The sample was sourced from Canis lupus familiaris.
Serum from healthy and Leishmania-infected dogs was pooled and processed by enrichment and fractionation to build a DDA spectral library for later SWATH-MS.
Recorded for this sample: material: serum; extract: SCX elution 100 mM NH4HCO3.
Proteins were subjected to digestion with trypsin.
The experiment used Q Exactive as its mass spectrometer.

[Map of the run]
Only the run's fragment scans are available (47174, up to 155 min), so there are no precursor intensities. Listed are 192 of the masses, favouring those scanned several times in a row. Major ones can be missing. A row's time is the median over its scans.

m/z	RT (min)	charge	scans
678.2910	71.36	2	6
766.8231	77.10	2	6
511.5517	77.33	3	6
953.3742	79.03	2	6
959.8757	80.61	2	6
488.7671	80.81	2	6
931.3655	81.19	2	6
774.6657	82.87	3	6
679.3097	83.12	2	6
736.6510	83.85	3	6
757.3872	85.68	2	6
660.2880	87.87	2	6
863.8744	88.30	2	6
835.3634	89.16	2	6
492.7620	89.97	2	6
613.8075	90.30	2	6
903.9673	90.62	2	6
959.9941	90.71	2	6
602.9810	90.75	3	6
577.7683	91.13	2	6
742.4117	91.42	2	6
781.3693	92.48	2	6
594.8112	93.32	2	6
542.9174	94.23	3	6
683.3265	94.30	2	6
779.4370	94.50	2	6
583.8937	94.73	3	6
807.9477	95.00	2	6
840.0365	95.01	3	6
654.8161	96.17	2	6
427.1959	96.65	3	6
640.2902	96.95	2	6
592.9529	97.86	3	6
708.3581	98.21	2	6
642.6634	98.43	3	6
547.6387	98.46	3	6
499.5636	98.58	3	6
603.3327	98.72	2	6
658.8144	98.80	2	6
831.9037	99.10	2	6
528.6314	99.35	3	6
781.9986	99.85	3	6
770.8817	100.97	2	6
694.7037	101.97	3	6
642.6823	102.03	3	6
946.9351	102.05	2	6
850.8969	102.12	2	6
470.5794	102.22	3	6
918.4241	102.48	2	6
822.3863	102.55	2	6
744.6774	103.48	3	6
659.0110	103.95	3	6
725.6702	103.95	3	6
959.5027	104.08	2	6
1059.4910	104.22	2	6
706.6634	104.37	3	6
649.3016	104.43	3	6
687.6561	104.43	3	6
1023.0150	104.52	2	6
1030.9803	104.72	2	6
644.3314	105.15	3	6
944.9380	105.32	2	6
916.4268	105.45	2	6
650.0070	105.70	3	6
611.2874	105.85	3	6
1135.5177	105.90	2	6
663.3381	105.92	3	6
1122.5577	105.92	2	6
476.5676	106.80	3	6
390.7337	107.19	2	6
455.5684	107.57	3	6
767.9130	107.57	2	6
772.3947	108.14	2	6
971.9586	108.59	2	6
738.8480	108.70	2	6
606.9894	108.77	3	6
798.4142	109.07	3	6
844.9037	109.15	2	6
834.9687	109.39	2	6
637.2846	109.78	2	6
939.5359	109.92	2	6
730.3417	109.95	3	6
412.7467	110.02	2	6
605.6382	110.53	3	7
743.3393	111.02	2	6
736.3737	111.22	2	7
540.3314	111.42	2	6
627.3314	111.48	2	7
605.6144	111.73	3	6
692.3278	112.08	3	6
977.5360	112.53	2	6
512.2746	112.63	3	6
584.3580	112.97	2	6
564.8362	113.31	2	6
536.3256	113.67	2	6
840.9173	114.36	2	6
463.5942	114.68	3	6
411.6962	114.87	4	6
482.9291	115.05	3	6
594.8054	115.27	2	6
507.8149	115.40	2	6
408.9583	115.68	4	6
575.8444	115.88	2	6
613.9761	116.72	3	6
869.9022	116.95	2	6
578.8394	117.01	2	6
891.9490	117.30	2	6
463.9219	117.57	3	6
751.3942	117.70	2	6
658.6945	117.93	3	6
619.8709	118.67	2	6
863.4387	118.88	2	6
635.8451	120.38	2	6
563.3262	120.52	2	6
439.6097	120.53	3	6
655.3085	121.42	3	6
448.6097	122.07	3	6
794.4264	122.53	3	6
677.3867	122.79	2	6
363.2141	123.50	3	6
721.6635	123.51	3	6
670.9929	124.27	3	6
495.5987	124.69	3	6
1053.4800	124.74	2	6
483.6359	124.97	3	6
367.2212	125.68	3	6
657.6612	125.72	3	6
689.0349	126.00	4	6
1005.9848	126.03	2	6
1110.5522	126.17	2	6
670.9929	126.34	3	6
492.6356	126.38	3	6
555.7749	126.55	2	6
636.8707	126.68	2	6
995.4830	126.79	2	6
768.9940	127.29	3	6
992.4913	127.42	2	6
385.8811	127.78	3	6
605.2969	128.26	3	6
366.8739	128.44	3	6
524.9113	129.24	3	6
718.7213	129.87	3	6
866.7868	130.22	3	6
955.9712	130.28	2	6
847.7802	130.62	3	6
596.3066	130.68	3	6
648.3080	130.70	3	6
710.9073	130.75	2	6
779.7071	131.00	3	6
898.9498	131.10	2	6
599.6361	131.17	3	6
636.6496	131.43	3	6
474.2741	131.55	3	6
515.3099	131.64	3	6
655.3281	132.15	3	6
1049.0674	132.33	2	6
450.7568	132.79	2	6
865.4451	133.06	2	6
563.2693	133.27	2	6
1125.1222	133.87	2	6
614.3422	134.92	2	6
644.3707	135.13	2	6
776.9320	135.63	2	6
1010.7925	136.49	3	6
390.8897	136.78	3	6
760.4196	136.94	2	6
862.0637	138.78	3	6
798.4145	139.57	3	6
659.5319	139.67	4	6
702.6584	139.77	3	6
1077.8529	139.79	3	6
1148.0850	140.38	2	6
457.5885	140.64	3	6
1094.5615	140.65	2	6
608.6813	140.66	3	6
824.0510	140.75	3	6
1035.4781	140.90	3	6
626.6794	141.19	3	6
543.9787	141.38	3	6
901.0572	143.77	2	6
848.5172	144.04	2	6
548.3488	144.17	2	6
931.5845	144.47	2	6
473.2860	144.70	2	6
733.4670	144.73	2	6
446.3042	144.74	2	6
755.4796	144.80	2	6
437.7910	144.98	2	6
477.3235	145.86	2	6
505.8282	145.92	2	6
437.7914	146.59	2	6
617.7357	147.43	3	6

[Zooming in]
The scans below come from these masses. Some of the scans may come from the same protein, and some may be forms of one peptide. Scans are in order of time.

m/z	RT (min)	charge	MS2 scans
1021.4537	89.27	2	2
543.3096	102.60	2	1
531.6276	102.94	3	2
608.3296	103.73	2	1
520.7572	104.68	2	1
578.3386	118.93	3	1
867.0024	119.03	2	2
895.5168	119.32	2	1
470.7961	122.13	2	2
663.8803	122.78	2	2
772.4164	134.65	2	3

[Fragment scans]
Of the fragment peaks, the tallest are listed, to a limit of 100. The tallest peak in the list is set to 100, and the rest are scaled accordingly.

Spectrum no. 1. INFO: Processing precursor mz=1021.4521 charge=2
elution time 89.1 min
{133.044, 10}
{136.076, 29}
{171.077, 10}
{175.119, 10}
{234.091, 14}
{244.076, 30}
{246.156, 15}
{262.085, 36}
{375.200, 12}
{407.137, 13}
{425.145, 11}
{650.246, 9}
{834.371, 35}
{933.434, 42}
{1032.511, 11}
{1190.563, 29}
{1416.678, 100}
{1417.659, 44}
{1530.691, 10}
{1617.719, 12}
Matched peaks:
y1	175.119
y2	246.156
y3	375.200
y5	650.246
y7	834.371
y8	933.434
y9	1032.511
y11	1190.563
y13	1416.678
y14	1530.691
y15	1617.719
b2	262.085
b3	425.145
b2-H2O	244.076
b3-H2O	407.137
a1	133.044
a2	234.091
immonium Y	136.076
First choice: C[Carbamidomethyl]TYSNPEGTVVLAC[Carbamidomethyl]DEAR
Assignment confidence: 99%

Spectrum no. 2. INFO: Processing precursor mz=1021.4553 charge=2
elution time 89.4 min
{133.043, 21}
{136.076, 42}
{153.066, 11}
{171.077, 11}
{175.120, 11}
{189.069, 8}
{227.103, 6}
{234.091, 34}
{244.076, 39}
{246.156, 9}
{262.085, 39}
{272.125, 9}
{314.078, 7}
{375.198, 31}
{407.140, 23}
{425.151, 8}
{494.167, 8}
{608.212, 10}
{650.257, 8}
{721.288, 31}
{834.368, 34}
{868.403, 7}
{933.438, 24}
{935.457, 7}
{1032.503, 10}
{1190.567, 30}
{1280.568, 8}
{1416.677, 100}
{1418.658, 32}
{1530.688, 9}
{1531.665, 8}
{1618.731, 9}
The same precursor as scan 1 and at about the same time. Shared peaks include that scan's y2, y3, y5, y7, y8, y9, y11 and y13.
Matched peaks:
y1	175.120
y2	246.156
y3	375.198
y5	650.257
y6	721.288
y7	834.368
y8	933.438
y9	1032.503
y11	1190.567
y13	1416.677
b2	262.085
b3	425.151
b2-H2O	244.076
b3-H2O	407.140
b4-H2O	494.167
b5-H2O	608.212
a1	133.043
a2	234.091
int(PE)	227.103
immonium Y	136.076
First choice: C[Carbamidomethyl]TYSNPEGTVVLAC[Carbamidomethyl]DEAR
Assignment confidence: 99%

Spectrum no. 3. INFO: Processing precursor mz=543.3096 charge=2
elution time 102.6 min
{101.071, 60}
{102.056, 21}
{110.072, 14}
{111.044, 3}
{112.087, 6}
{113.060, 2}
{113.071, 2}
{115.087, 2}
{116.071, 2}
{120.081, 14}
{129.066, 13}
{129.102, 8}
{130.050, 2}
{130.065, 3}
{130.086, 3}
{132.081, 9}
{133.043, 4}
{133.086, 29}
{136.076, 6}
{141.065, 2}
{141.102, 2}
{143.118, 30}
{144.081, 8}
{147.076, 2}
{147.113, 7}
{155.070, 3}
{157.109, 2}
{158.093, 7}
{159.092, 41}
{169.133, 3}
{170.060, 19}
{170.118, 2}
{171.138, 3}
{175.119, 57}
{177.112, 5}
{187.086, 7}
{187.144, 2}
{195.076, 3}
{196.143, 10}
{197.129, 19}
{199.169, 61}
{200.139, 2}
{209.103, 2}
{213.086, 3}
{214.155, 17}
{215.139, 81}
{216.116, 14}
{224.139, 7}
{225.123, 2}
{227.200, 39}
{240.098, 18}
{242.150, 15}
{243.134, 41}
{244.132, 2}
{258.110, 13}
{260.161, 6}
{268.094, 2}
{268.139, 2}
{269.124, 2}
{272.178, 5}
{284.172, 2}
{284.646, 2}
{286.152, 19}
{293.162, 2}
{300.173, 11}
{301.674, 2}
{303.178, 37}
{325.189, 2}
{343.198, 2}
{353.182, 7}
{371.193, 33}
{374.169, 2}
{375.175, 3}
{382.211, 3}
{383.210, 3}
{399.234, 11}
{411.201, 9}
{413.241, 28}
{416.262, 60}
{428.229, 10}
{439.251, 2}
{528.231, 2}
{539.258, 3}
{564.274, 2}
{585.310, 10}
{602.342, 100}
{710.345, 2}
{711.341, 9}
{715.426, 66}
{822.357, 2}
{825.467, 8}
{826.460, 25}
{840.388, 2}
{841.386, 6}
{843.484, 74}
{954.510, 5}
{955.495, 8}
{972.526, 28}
Matched peaks:
y1	175.119
y2	303.178
y3	416.262
y4	602.342
y4++	301.674
y5	715.426
y6	843.484
y7	972.526
b2	243.134
b3	371.193
y1-H2O	157.109
y1-NH3	158.093
y2-NH3	286.152
y3-NH3	399.234
y4-NH3	585.310
y4-NH3++	293.162
y6-NH3	826.460
y7-H2O	954.510
y7-NH3	955.495
b2-H2O	225.123
b3-H2O	353.182
a2	215.139
a3	343.198
int(QL-CO)	214.155
int(EQ-H2O)	240.098
int(QL)	242.150
int(EQ)	258.110
int(LW-CO)	272.178
int(LW)	300.173
int(QLW)	428.229
immonium Q	101.071
immonium E	102.056
immonium R-NH3	112.087
immonium W	159.092
First choice: LEQLWLQR
Assignment confidence: 99%

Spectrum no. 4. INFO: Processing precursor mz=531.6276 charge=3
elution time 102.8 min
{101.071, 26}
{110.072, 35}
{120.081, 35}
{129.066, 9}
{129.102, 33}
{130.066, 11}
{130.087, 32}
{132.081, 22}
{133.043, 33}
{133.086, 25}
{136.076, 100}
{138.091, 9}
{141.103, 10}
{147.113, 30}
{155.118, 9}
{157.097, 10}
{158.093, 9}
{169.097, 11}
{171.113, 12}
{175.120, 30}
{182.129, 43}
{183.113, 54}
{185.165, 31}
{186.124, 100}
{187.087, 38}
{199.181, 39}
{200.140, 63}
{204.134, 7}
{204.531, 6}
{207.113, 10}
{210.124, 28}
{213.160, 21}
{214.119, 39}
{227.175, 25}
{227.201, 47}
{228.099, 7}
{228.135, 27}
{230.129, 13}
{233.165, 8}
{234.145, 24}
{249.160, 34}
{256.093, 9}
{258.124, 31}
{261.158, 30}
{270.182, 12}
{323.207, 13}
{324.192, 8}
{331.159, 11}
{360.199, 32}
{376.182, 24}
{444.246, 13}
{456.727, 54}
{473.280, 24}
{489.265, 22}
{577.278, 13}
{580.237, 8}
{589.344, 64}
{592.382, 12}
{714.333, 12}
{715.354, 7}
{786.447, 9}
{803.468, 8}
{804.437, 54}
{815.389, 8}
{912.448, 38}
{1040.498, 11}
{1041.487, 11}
Matched peaks:
y1	147.113
y2	234.145
y5	577.278
y6	714.333
y7	815.389
y8	912.448
y8++	456.727
y10	1040.498
b2	228.135
y1-H2O	129.102
y1-NH3	130.087
y4-H2O	444.246
b2-H2O	210.124
b3-H2O	323.207
b3-NH3	324.192
b6-H2O	592.382
a1	101.071
a2	200.140
int(LVG)	270.182
int(PTHDE)	580.237
immonium H	110.072
First choice: QVLLVGAPTHDEVSK
Assignment confidence: 99%

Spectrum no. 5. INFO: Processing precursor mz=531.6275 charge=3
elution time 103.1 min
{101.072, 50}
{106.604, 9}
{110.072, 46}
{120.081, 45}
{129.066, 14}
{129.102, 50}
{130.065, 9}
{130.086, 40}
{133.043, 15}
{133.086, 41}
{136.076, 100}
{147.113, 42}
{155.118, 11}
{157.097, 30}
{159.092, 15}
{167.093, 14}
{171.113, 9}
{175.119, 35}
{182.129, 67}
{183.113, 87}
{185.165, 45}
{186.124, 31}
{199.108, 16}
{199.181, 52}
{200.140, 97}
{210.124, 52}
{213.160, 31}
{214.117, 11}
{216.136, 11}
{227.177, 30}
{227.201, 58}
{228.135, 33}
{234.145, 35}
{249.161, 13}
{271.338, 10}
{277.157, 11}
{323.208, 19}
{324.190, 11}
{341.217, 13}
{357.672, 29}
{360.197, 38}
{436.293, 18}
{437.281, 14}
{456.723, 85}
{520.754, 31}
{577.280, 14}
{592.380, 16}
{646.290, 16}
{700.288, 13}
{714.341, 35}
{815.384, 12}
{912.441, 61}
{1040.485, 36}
The same precursor as scan 4 and at about the same time. The peaks in common include scan 4's y1, y2, y5, y6, y7, y8, y8++ and y10.
Matched peaks:
y1	147.113
y2	234.145
y5	577.280
y6	714.341
y6++	357.672
y7	815.384
y8	912.441
y8++	456.723
y10	1040.485
y10++	520.754
b2	228.135
b3	341.217
y1-H2O	129.102
y1-NH3	130.086
y2-H2O	216.136
b2-H2O	210.124
b3-H2O	323.208
b3-NH3	324.190
b4-H2O	436.293
b4-NH3	437.281
b6-H2O	592.380
a1	101.072
a2	200.140
int(GA)	129.066
int(VG)	157.097
int(PT-CO)	171.113
int(VL-CO)	185.165
int(PT)	199.108
int(LL-CO)	199.181
int(VL)	213.160
int(LL)	227.177
immonium H	110.072
First choice: QVLLVGAPTHDEVSK
Assignment confidence: 99%

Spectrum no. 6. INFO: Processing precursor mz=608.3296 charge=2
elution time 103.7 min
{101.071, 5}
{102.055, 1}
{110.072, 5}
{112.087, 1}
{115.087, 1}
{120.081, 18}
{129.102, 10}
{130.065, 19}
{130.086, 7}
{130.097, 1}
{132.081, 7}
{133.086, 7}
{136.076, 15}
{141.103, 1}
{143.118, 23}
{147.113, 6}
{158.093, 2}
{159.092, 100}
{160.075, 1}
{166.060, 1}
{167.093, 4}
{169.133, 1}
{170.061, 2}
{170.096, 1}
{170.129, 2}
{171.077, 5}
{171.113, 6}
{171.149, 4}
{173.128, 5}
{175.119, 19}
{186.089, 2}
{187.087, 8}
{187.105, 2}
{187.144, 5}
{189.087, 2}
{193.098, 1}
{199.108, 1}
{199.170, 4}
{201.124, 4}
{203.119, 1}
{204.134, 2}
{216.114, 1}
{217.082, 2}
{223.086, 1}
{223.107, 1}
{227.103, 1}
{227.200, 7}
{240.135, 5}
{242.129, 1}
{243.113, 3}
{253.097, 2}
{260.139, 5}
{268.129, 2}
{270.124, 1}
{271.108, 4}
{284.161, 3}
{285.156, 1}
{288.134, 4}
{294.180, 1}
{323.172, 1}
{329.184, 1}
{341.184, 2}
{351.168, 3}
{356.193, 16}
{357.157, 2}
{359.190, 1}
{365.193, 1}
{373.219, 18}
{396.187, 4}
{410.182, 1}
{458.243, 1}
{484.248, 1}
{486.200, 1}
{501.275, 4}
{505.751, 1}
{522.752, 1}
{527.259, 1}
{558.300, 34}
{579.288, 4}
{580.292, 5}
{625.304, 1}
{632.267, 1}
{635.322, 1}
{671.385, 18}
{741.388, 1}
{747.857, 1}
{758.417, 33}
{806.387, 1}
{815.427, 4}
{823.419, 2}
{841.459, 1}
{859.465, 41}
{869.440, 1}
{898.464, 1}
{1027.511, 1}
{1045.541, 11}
Matched peaks:
y1	175.119
y3	373.219
y4	501.275
y5	558.300
y6	671.385
y7	758.417
y8	859.465
y9	1045.541
b2	171.113
b4	458.243
y1-NH3	158.093
y3-NH3	356.193
y4-NH3	484.248
y7-NH3	741.388
y8-H2O	841.459
b5-H2O	527.259
a2	143.118
int(TS-H2O)	171.077
int(SL-CO)	173.128
int(GQ)	186.089
int(TS)	189.087
int(PT)	199.108
int(SL)	201.124
int(WT-CO)	260.139
int(WT-H2O)	270.124
int(WT)	288.134
immonium Q	101.071
immonium R-NH3	112.087
immonium W	159.092
First choice: GLWTSLGQPTR
Assignment confidence: 99%

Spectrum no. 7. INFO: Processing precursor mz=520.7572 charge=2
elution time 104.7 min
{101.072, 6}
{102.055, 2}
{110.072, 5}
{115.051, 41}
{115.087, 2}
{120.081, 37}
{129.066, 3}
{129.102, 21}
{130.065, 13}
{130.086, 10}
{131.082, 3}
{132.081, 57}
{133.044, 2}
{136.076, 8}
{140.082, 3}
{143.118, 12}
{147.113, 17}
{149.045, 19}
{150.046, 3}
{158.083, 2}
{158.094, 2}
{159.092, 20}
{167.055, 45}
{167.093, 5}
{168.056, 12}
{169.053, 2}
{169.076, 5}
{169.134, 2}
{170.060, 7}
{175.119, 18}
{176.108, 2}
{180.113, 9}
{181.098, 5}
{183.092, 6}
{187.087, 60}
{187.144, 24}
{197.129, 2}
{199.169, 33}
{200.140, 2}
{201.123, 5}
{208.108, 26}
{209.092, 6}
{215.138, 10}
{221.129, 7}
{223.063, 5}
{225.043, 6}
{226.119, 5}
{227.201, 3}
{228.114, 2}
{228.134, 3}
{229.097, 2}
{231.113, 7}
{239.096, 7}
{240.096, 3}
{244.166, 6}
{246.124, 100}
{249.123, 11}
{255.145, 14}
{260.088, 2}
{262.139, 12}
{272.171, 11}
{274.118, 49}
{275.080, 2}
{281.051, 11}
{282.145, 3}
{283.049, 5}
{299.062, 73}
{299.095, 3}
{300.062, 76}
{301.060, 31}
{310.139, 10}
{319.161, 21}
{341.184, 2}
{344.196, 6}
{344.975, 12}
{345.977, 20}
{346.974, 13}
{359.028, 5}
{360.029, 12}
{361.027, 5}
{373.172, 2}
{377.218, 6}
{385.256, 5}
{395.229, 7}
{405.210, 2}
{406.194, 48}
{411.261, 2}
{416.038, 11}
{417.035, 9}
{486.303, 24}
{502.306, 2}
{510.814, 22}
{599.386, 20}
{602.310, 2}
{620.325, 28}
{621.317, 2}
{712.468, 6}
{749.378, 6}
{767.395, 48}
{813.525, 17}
Matched peaks:
y1	147.113
y2	262.139
y3	319.161
y4	406.194
y6	620.325
y7	767.395
b2	274.118
y1-H2O	129.102
y1-NH3	130.086
y6-H2O	602.310
y7-H2O	749.378
a2	246.124
int(SGD)	260.088
int(ISGD)	373.172
immonium F	120.081
immonium W	159.092
First choice: SWFTISGDK
Assignment confidence: 99%

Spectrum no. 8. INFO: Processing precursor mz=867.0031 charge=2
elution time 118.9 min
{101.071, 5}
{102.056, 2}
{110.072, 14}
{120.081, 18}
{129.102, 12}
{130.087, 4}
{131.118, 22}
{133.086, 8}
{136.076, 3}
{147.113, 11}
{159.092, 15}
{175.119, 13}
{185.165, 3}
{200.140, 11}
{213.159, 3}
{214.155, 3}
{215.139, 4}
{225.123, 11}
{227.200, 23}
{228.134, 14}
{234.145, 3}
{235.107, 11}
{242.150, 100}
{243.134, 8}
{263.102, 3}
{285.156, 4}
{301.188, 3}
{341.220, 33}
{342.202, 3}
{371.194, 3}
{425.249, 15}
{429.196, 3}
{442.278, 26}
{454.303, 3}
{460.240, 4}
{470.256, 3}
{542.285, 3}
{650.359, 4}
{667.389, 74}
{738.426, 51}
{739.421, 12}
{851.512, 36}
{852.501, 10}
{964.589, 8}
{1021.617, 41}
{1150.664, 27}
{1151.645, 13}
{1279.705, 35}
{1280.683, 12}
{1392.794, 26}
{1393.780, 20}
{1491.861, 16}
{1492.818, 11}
Matched peaks:
y1	175.119
y4	442.278
y6	667.389
y7	738.426
y8	851.512
y9	964.589
y10	1021.617
y11	1150.664
y12	1279.705
y13	1392.794
y14	1491.861
b2	242.150
b3	341.220
b4	454.303
y4-NH3	425.249
y6-NH3	650.359
b2-NH3	225.123
a2	214.155
int(VL-CO)	185.165
int(QV-CO)	200.140
int(VL)	213.159
int(LE-CO)	215.139
int(QV)	228.134
int(LE)	243.134
int(VLE)	342.202
int(LEEG)	429.196
immonium Q	101.071
immonium E	102.056
First choice: LQVLEEGLLAPQPGLR
Assignment confidence: 99%

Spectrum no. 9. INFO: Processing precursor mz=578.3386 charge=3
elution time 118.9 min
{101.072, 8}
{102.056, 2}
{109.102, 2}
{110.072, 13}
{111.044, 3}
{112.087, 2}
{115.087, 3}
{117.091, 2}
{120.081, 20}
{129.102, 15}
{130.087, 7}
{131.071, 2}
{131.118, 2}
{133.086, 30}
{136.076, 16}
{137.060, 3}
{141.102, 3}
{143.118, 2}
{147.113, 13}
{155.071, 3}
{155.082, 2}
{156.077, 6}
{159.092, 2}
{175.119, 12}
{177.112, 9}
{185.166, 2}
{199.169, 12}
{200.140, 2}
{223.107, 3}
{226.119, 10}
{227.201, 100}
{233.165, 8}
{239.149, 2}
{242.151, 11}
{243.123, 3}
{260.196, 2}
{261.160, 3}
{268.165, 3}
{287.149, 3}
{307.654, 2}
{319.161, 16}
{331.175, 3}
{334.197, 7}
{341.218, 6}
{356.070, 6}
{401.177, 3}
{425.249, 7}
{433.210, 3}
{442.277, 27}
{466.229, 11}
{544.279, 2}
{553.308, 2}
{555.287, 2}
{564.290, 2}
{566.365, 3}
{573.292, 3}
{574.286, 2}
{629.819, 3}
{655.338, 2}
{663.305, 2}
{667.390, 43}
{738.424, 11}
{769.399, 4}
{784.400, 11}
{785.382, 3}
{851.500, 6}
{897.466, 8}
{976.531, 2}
The same neutral mass as scan 8, in a different charge state and at about the same time. The peaks in common include scan 8's b2, b3, y1, y4, y6, y7 and y8.
Matched peaks:
y1	175.119
y4	442.277
y6	667.390
y6++	334.197
y7	738.424
y8	851.500
b2	242.151
b3	341.218
b7	769.399
y4-NH3	425.249
y5-NH3	553.308
int(PGL)	268.165
immonium Q	101.072
immonium E	102.056
immonium R-NH3	112.087
First choice: LQVLEEGLLAPQPGLR
Assignment confidence: 99%

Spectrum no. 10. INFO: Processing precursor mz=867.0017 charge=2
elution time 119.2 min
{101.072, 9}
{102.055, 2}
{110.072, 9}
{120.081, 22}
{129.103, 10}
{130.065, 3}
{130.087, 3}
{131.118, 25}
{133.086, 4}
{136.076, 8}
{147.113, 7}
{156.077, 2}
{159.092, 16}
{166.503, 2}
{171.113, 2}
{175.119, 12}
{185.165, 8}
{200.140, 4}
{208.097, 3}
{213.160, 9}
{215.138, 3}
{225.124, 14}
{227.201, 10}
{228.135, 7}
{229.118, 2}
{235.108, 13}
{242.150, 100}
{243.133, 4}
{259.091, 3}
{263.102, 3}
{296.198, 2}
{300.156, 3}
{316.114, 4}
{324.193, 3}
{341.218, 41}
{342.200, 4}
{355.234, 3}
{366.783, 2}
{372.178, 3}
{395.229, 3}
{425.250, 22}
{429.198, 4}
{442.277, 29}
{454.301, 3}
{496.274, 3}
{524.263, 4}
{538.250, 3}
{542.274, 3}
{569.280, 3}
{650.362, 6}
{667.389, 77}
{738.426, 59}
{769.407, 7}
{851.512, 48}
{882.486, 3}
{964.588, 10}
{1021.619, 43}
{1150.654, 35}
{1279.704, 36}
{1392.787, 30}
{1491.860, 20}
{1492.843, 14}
The same precursor as scan 8 and at about the same time. Shared peaks include scan 8's y7, y8, y9, y10, y11, y12, y13 and y14.
Matched peaks:
y1	175.119
y4	442.277
y6	667.389
y7	738.426
y8	851.512
y9	964.588
y10	1021.619
y11	1150.654
y12	1279.704
y13	1392.787
y14	1491.860
b2	242.150
b3	341.218
b4	454.301
b7	769.407
b8	882.486
y4-NH3	425.250
y6-NH3	650.362
b2-NH3	225.124
b3-NH3	324.193
int(GL)	171.113
int(VL-CO)	185.165
int(QV-CO)	200.140
int(VL)	213.160
int(LE-CO)	215.138
int(QV)	228.135
int(LE)	243.133
int(EE)	259.091
int(EGL)	300.156
int(EEG)	316.114
int(VLE)	342.200
int(GLLA)	355.234
int(LEE)	372.178
int(LEEG)	429.198
immonium Q	101.072
immonium E	102.055
First choice: LQVLEEGLLAPQPGLR
Assignment confidence: 99%

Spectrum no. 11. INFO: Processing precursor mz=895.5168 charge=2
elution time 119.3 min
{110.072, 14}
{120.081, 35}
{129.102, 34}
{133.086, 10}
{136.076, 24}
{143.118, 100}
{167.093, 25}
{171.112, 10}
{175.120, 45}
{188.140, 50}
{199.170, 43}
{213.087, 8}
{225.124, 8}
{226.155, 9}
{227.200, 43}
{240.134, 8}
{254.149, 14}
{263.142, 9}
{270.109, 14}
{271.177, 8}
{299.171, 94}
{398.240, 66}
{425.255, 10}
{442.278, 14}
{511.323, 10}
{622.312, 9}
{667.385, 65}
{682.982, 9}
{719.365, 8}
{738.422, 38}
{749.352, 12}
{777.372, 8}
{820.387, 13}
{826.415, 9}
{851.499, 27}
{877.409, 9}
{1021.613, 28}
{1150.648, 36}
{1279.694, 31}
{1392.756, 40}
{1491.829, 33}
Against scan 9, this peptide measures about 57.03 Da heavier. Shared peaks include scan 9's y1, y4, y6, y7 and y8. Moved by the same mass: scan 9's b2 to 299.171, b3 to 398.240, b7 to 826.415.
Matched peaks:
y1	175.120
y4	442.278
y6	667.385
y7	738.422
y8	851.499
y10	1021.613
y11	1150.648
y12	1279.694
y14	1491.829
b1	171.112
b2	299.171
b3	398.240
b4	511.323
b7	826.415
y4-NH3	425.255
a1	143.118
a2	271.177
First choice: [Carbamidomethyl]-LQVLEEGLLAPQPGLR
Assignment confidence: 90%

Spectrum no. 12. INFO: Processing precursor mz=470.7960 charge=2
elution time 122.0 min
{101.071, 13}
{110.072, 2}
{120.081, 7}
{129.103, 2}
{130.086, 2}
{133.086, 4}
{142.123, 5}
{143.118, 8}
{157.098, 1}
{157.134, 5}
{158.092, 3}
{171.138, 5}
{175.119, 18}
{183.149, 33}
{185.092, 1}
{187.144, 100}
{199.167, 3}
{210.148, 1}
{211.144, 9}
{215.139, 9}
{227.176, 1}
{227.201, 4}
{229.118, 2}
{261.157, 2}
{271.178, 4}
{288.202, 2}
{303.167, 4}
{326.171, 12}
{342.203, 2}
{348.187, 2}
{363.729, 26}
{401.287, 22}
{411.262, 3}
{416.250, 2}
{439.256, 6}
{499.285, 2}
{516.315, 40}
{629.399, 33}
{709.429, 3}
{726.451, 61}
Matched peaks:
y1	175.119
y2	288.202
y3	401.287
y4	516.315
y5	629.399
y6	726.451
y6++	363.729
b2	215.139
y1-NH3	158.092
y2-NH3	271.178
y4-NH3	499.285
y6-NH3	709.429
y7-H2O++	411.262
a2	187.144
int(LP-CO)	183.149
int(LP)	211.144
int(LL)	227.176
int(LD)	229.118
int(PLD)	326.171
int(LDL)	342.203
int(LPLD)	439.256
First choice: TLPLDLLR
Assignment confidence: 99%

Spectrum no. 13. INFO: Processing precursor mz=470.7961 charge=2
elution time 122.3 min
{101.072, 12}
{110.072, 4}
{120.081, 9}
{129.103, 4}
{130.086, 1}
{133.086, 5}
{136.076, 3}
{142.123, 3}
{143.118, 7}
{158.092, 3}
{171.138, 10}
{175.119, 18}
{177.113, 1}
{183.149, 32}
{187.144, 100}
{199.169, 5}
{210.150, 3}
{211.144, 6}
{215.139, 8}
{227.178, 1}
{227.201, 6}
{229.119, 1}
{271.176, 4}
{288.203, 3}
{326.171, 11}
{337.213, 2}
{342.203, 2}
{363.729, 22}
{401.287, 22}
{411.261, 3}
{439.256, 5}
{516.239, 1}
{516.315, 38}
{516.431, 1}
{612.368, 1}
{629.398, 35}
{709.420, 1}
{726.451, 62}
The same precursor as scan 12 and at about the same time. Shared peaks include that scan's b2, y1, y2, y3, y4, y5, y6 and y6++.
Matched peaks:
y1	175.119
y2	288.203
y3	401.287
y4	516.315
y5	629.398
y6	726.451
y6++	363.729
b2	215.139
y1-NH3	158.092
y2-NH3	271.176
y5-NH3	612.368
y6-NH3	709.420
a2	187.144
int(LP-CO)	183.149
int(LP)	211.144
int(LD)	229.119
int(PLD)	326.171
int(LDL)	342.203
int(LPLD)	439.256
First choice: TLPLDLLR
Assignment confidence: 99%

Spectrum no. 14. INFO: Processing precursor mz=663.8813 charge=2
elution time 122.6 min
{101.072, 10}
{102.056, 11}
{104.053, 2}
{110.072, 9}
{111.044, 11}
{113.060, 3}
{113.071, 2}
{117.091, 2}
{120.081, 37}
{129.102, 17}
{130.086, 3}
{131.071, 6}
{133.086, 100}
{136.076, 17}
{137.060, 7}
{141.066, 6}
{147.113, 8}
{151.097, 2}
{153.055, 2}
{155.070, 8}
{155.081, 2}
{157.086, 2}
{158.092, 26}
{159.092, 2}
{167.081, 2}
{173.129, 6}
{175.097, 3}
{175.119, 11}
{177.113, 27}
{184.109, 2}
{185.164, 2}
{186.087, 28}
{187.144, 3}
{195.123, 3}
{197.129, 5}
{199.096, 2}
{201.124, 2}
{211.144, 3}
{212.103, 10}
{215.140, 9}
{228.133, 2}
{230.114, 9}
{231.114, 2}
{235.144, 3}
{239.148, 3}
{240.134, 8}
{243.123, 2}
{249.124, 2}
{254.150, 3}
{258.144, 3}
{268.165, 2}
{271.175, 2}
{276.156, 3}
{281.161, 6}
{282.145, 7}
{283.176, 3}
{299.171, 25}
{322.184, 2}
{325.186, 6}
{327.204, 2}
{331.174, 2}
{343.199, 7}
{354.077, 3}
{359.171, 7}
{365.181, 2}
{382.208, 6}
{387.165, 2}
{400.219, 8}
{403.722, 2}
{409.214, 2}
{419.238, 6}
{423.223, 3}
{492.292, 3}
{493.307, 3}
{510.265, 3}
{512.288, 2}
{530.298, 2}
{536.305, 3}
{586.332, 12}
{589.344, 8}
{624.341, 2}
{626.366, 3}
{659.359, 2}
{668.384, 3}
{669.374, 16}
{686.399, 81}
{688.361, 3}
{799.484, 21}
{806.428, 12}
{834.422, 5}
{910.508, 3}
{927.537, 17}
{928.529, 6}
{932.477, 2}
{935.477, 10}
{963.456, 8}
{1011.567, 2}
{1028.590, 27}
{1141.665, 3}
Matched peaks:
y1	175.119
y2	322.184
y4	492.292
y5	589.344
y6	686.399
y7	799.484
y8	927.537
y9	1028.590
y10	1141.665
b2	186.087
b3	299.171
b4	400.219
y6-NH3	669.374
y8-NH3	910.508
y9-NH3	1011.567
b3-H2O	281.161
b3-NH3	282.145
b4-H2O	382.208
b5-H2O	510.265
b6-NH3	624.341
a2	158.092
a3	271.175
int(PG)	155.081
int(LT-CO)	187.144
int(LT-H2O)	197.129
int(LP)	211.144
int(TQ-H2O)	212.103
int(LT)	215.140
int(TQ)	230.114
int(PGL)	268.165
int(LTQ-H2O)	325.186
int(LTQ)	343.199
int(PPGLF)	512.288
immonium Q	101.072
immonium F	120.081
First choice: NALTQLPPGLFR
Assignment confidence: 99%

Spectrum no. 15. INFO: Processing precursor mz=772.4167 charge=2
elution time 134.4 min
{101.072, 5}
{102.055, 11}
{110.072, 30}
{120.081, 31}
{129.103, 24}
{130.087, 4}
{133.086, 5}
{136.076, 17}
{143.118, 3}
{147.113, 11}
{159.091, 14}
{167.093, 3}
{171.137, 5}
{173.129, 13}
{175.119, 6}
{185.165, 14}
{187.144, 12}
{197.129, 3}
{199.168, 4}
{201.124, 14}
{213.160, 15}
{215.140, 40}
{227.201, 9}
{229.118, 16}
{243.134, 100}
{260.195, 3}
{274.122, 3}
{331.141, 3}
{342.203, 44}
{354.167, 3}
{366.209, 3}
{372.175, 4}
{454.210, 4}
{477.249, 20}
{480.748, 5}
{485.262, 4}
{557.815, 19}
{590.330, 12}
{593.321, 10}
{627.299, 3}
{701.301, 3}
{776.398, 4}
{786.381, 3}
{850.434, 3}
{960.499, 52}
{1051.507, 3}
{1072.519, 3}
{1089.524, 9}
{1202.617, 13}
Matched peaks:
y1	147.113
y2	260.195
y4	477.249
y5	590.330
y6	776.398
y8	960.499
y8++	480.748
y9	1089.524
y10	1202.617
b2	243.134
b3	342.203
y1-H2O	129.103
y1-NH3	130.087
y9-NH3	1072.519
a2	215.140
int(VL-CO)	185.165
int(EV-CO)	201.124
int(VL)	213.160
int(EV)	229.118
int(LC[Carbamidomethyl])	274.122
int(LC[Carbamidomethyl]G)	331.141
int(PSWLC[Carbamidomethyl]G)	701.301
immonium E	102.055
immonium W	159.091
First choice: LEVLEPSWLC[Carbamidomethyl]GLK
Assignment confidence: 99%

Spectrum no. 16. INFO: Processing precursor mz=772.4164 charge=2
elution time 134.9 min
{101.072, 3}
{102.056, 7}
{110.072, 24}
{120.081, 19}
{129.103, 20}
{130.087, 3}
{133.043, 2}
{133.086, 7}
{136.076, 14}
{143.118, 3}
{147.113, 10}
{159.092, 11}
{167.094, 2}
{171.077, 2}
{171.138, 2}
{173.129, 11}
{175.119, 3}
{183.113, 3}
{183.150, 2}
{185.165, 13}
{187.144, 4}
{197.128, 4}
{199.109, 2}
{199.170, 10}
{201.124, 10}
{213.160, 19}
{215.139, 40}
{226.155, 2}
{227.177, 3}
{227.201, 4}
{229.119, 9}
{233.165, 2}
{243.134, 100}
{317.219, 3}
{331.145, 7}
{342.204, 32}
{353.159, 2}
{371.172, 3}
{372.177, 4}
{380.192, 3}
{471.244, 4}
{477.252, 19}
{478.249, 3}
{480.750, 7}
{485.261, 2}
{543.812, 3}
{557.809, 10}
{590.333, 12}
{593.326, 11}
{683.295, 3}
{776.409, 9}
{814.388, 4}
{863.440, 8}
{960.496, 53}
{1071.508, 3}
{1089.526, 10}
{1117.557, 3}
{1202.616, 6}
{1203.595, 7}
The same precursor as scan 15. Shared peaks include that scan's y1, y4, y5, y6, y8, y8++, y9 and y10.
Matched peaks:
y1	147.113
y3	317.219
y4	477.252
y5	590.333
y6	776.409
y7	863.440
y8	960.496
y8++	480.750
y9	1089.526
y10	1202.616
b2	243.134
b3	342.204
y1-H2O	129.103
y1-NH3	130.087
y6-NH3++	380.192
y9-H2O	1071.508
a2	215.139
int(VL-CO)	185.165
int(EV-CO)	201.124
int(VL)	213.160
int(EV)	229.119
int(LC[Carbamidomethyl]G)	331.145
int(PSW-H2O)	353.159
int(PSW)	371.172
int(EVLE)	471.244
immonium E	102.056
immonium C(cam)	133.043
immonium W	159.092
First choice: LEVLEPSWLC[Carbamidomethyl]GLK
Assignment confidence: 99%

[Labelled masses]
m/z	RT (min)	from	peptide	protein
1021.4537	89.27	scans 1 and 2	C[Carbamidomethyl]TYSNPEGTVVLAC[Carbamidomethyl]DEAR	CPN2
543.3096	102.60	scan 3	LEQLWLQR	CPN2
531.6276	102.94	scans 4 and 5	QVLLVGAPTHDEVSK	GPLD1
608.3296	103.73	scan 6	GLWTSLGQPTR	LRG1
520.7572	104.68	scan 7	SWFTISGDK	GPLD1
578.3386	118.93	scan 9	LQVLEEGLLAPQPGLR	LRG1
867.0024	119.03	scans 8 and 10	LQVLEEGLLAPQPGLR	LRG1
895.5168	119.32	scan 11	[Carbamidomethyl]-LQVLEEGLLAPQPGLR	LRG1
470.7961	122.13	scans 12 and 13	TLPLDLLR	LRG1
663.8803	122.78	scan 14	NALTQLPPGLFR	LRG1
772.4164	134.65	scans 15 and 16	LEVLEPSWLC[Carbamidomethyl]GLK	LRG1

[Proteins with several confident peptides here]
- Scans 1, 2 and 3: 2 peptides of Carboxypeptidase N subunit 2 (CPN2, A0A8I3S7V8). These scans cover residues 243-250 and 481-498 of its 547 residues.
- Scans 4, 5 and 7: 2 peptides of Phosphatidylinositol-glycan-specific phospholipase D (GPLD1, A0A8P0PCS1). These scans cover residues 636-644 and 666-680 of its 842 residues.
- Scans 6, 8, 9, 10, 11, 12, 13, 14, 15 and 16: 5 peptides of Leucine rich alpha-2-glycoprotein 1 (LRG1, A0A8I3NTN1). These scans cover residues 133-144, 159-171, 209-216, 231-246 and 285-295 of its 354 residues.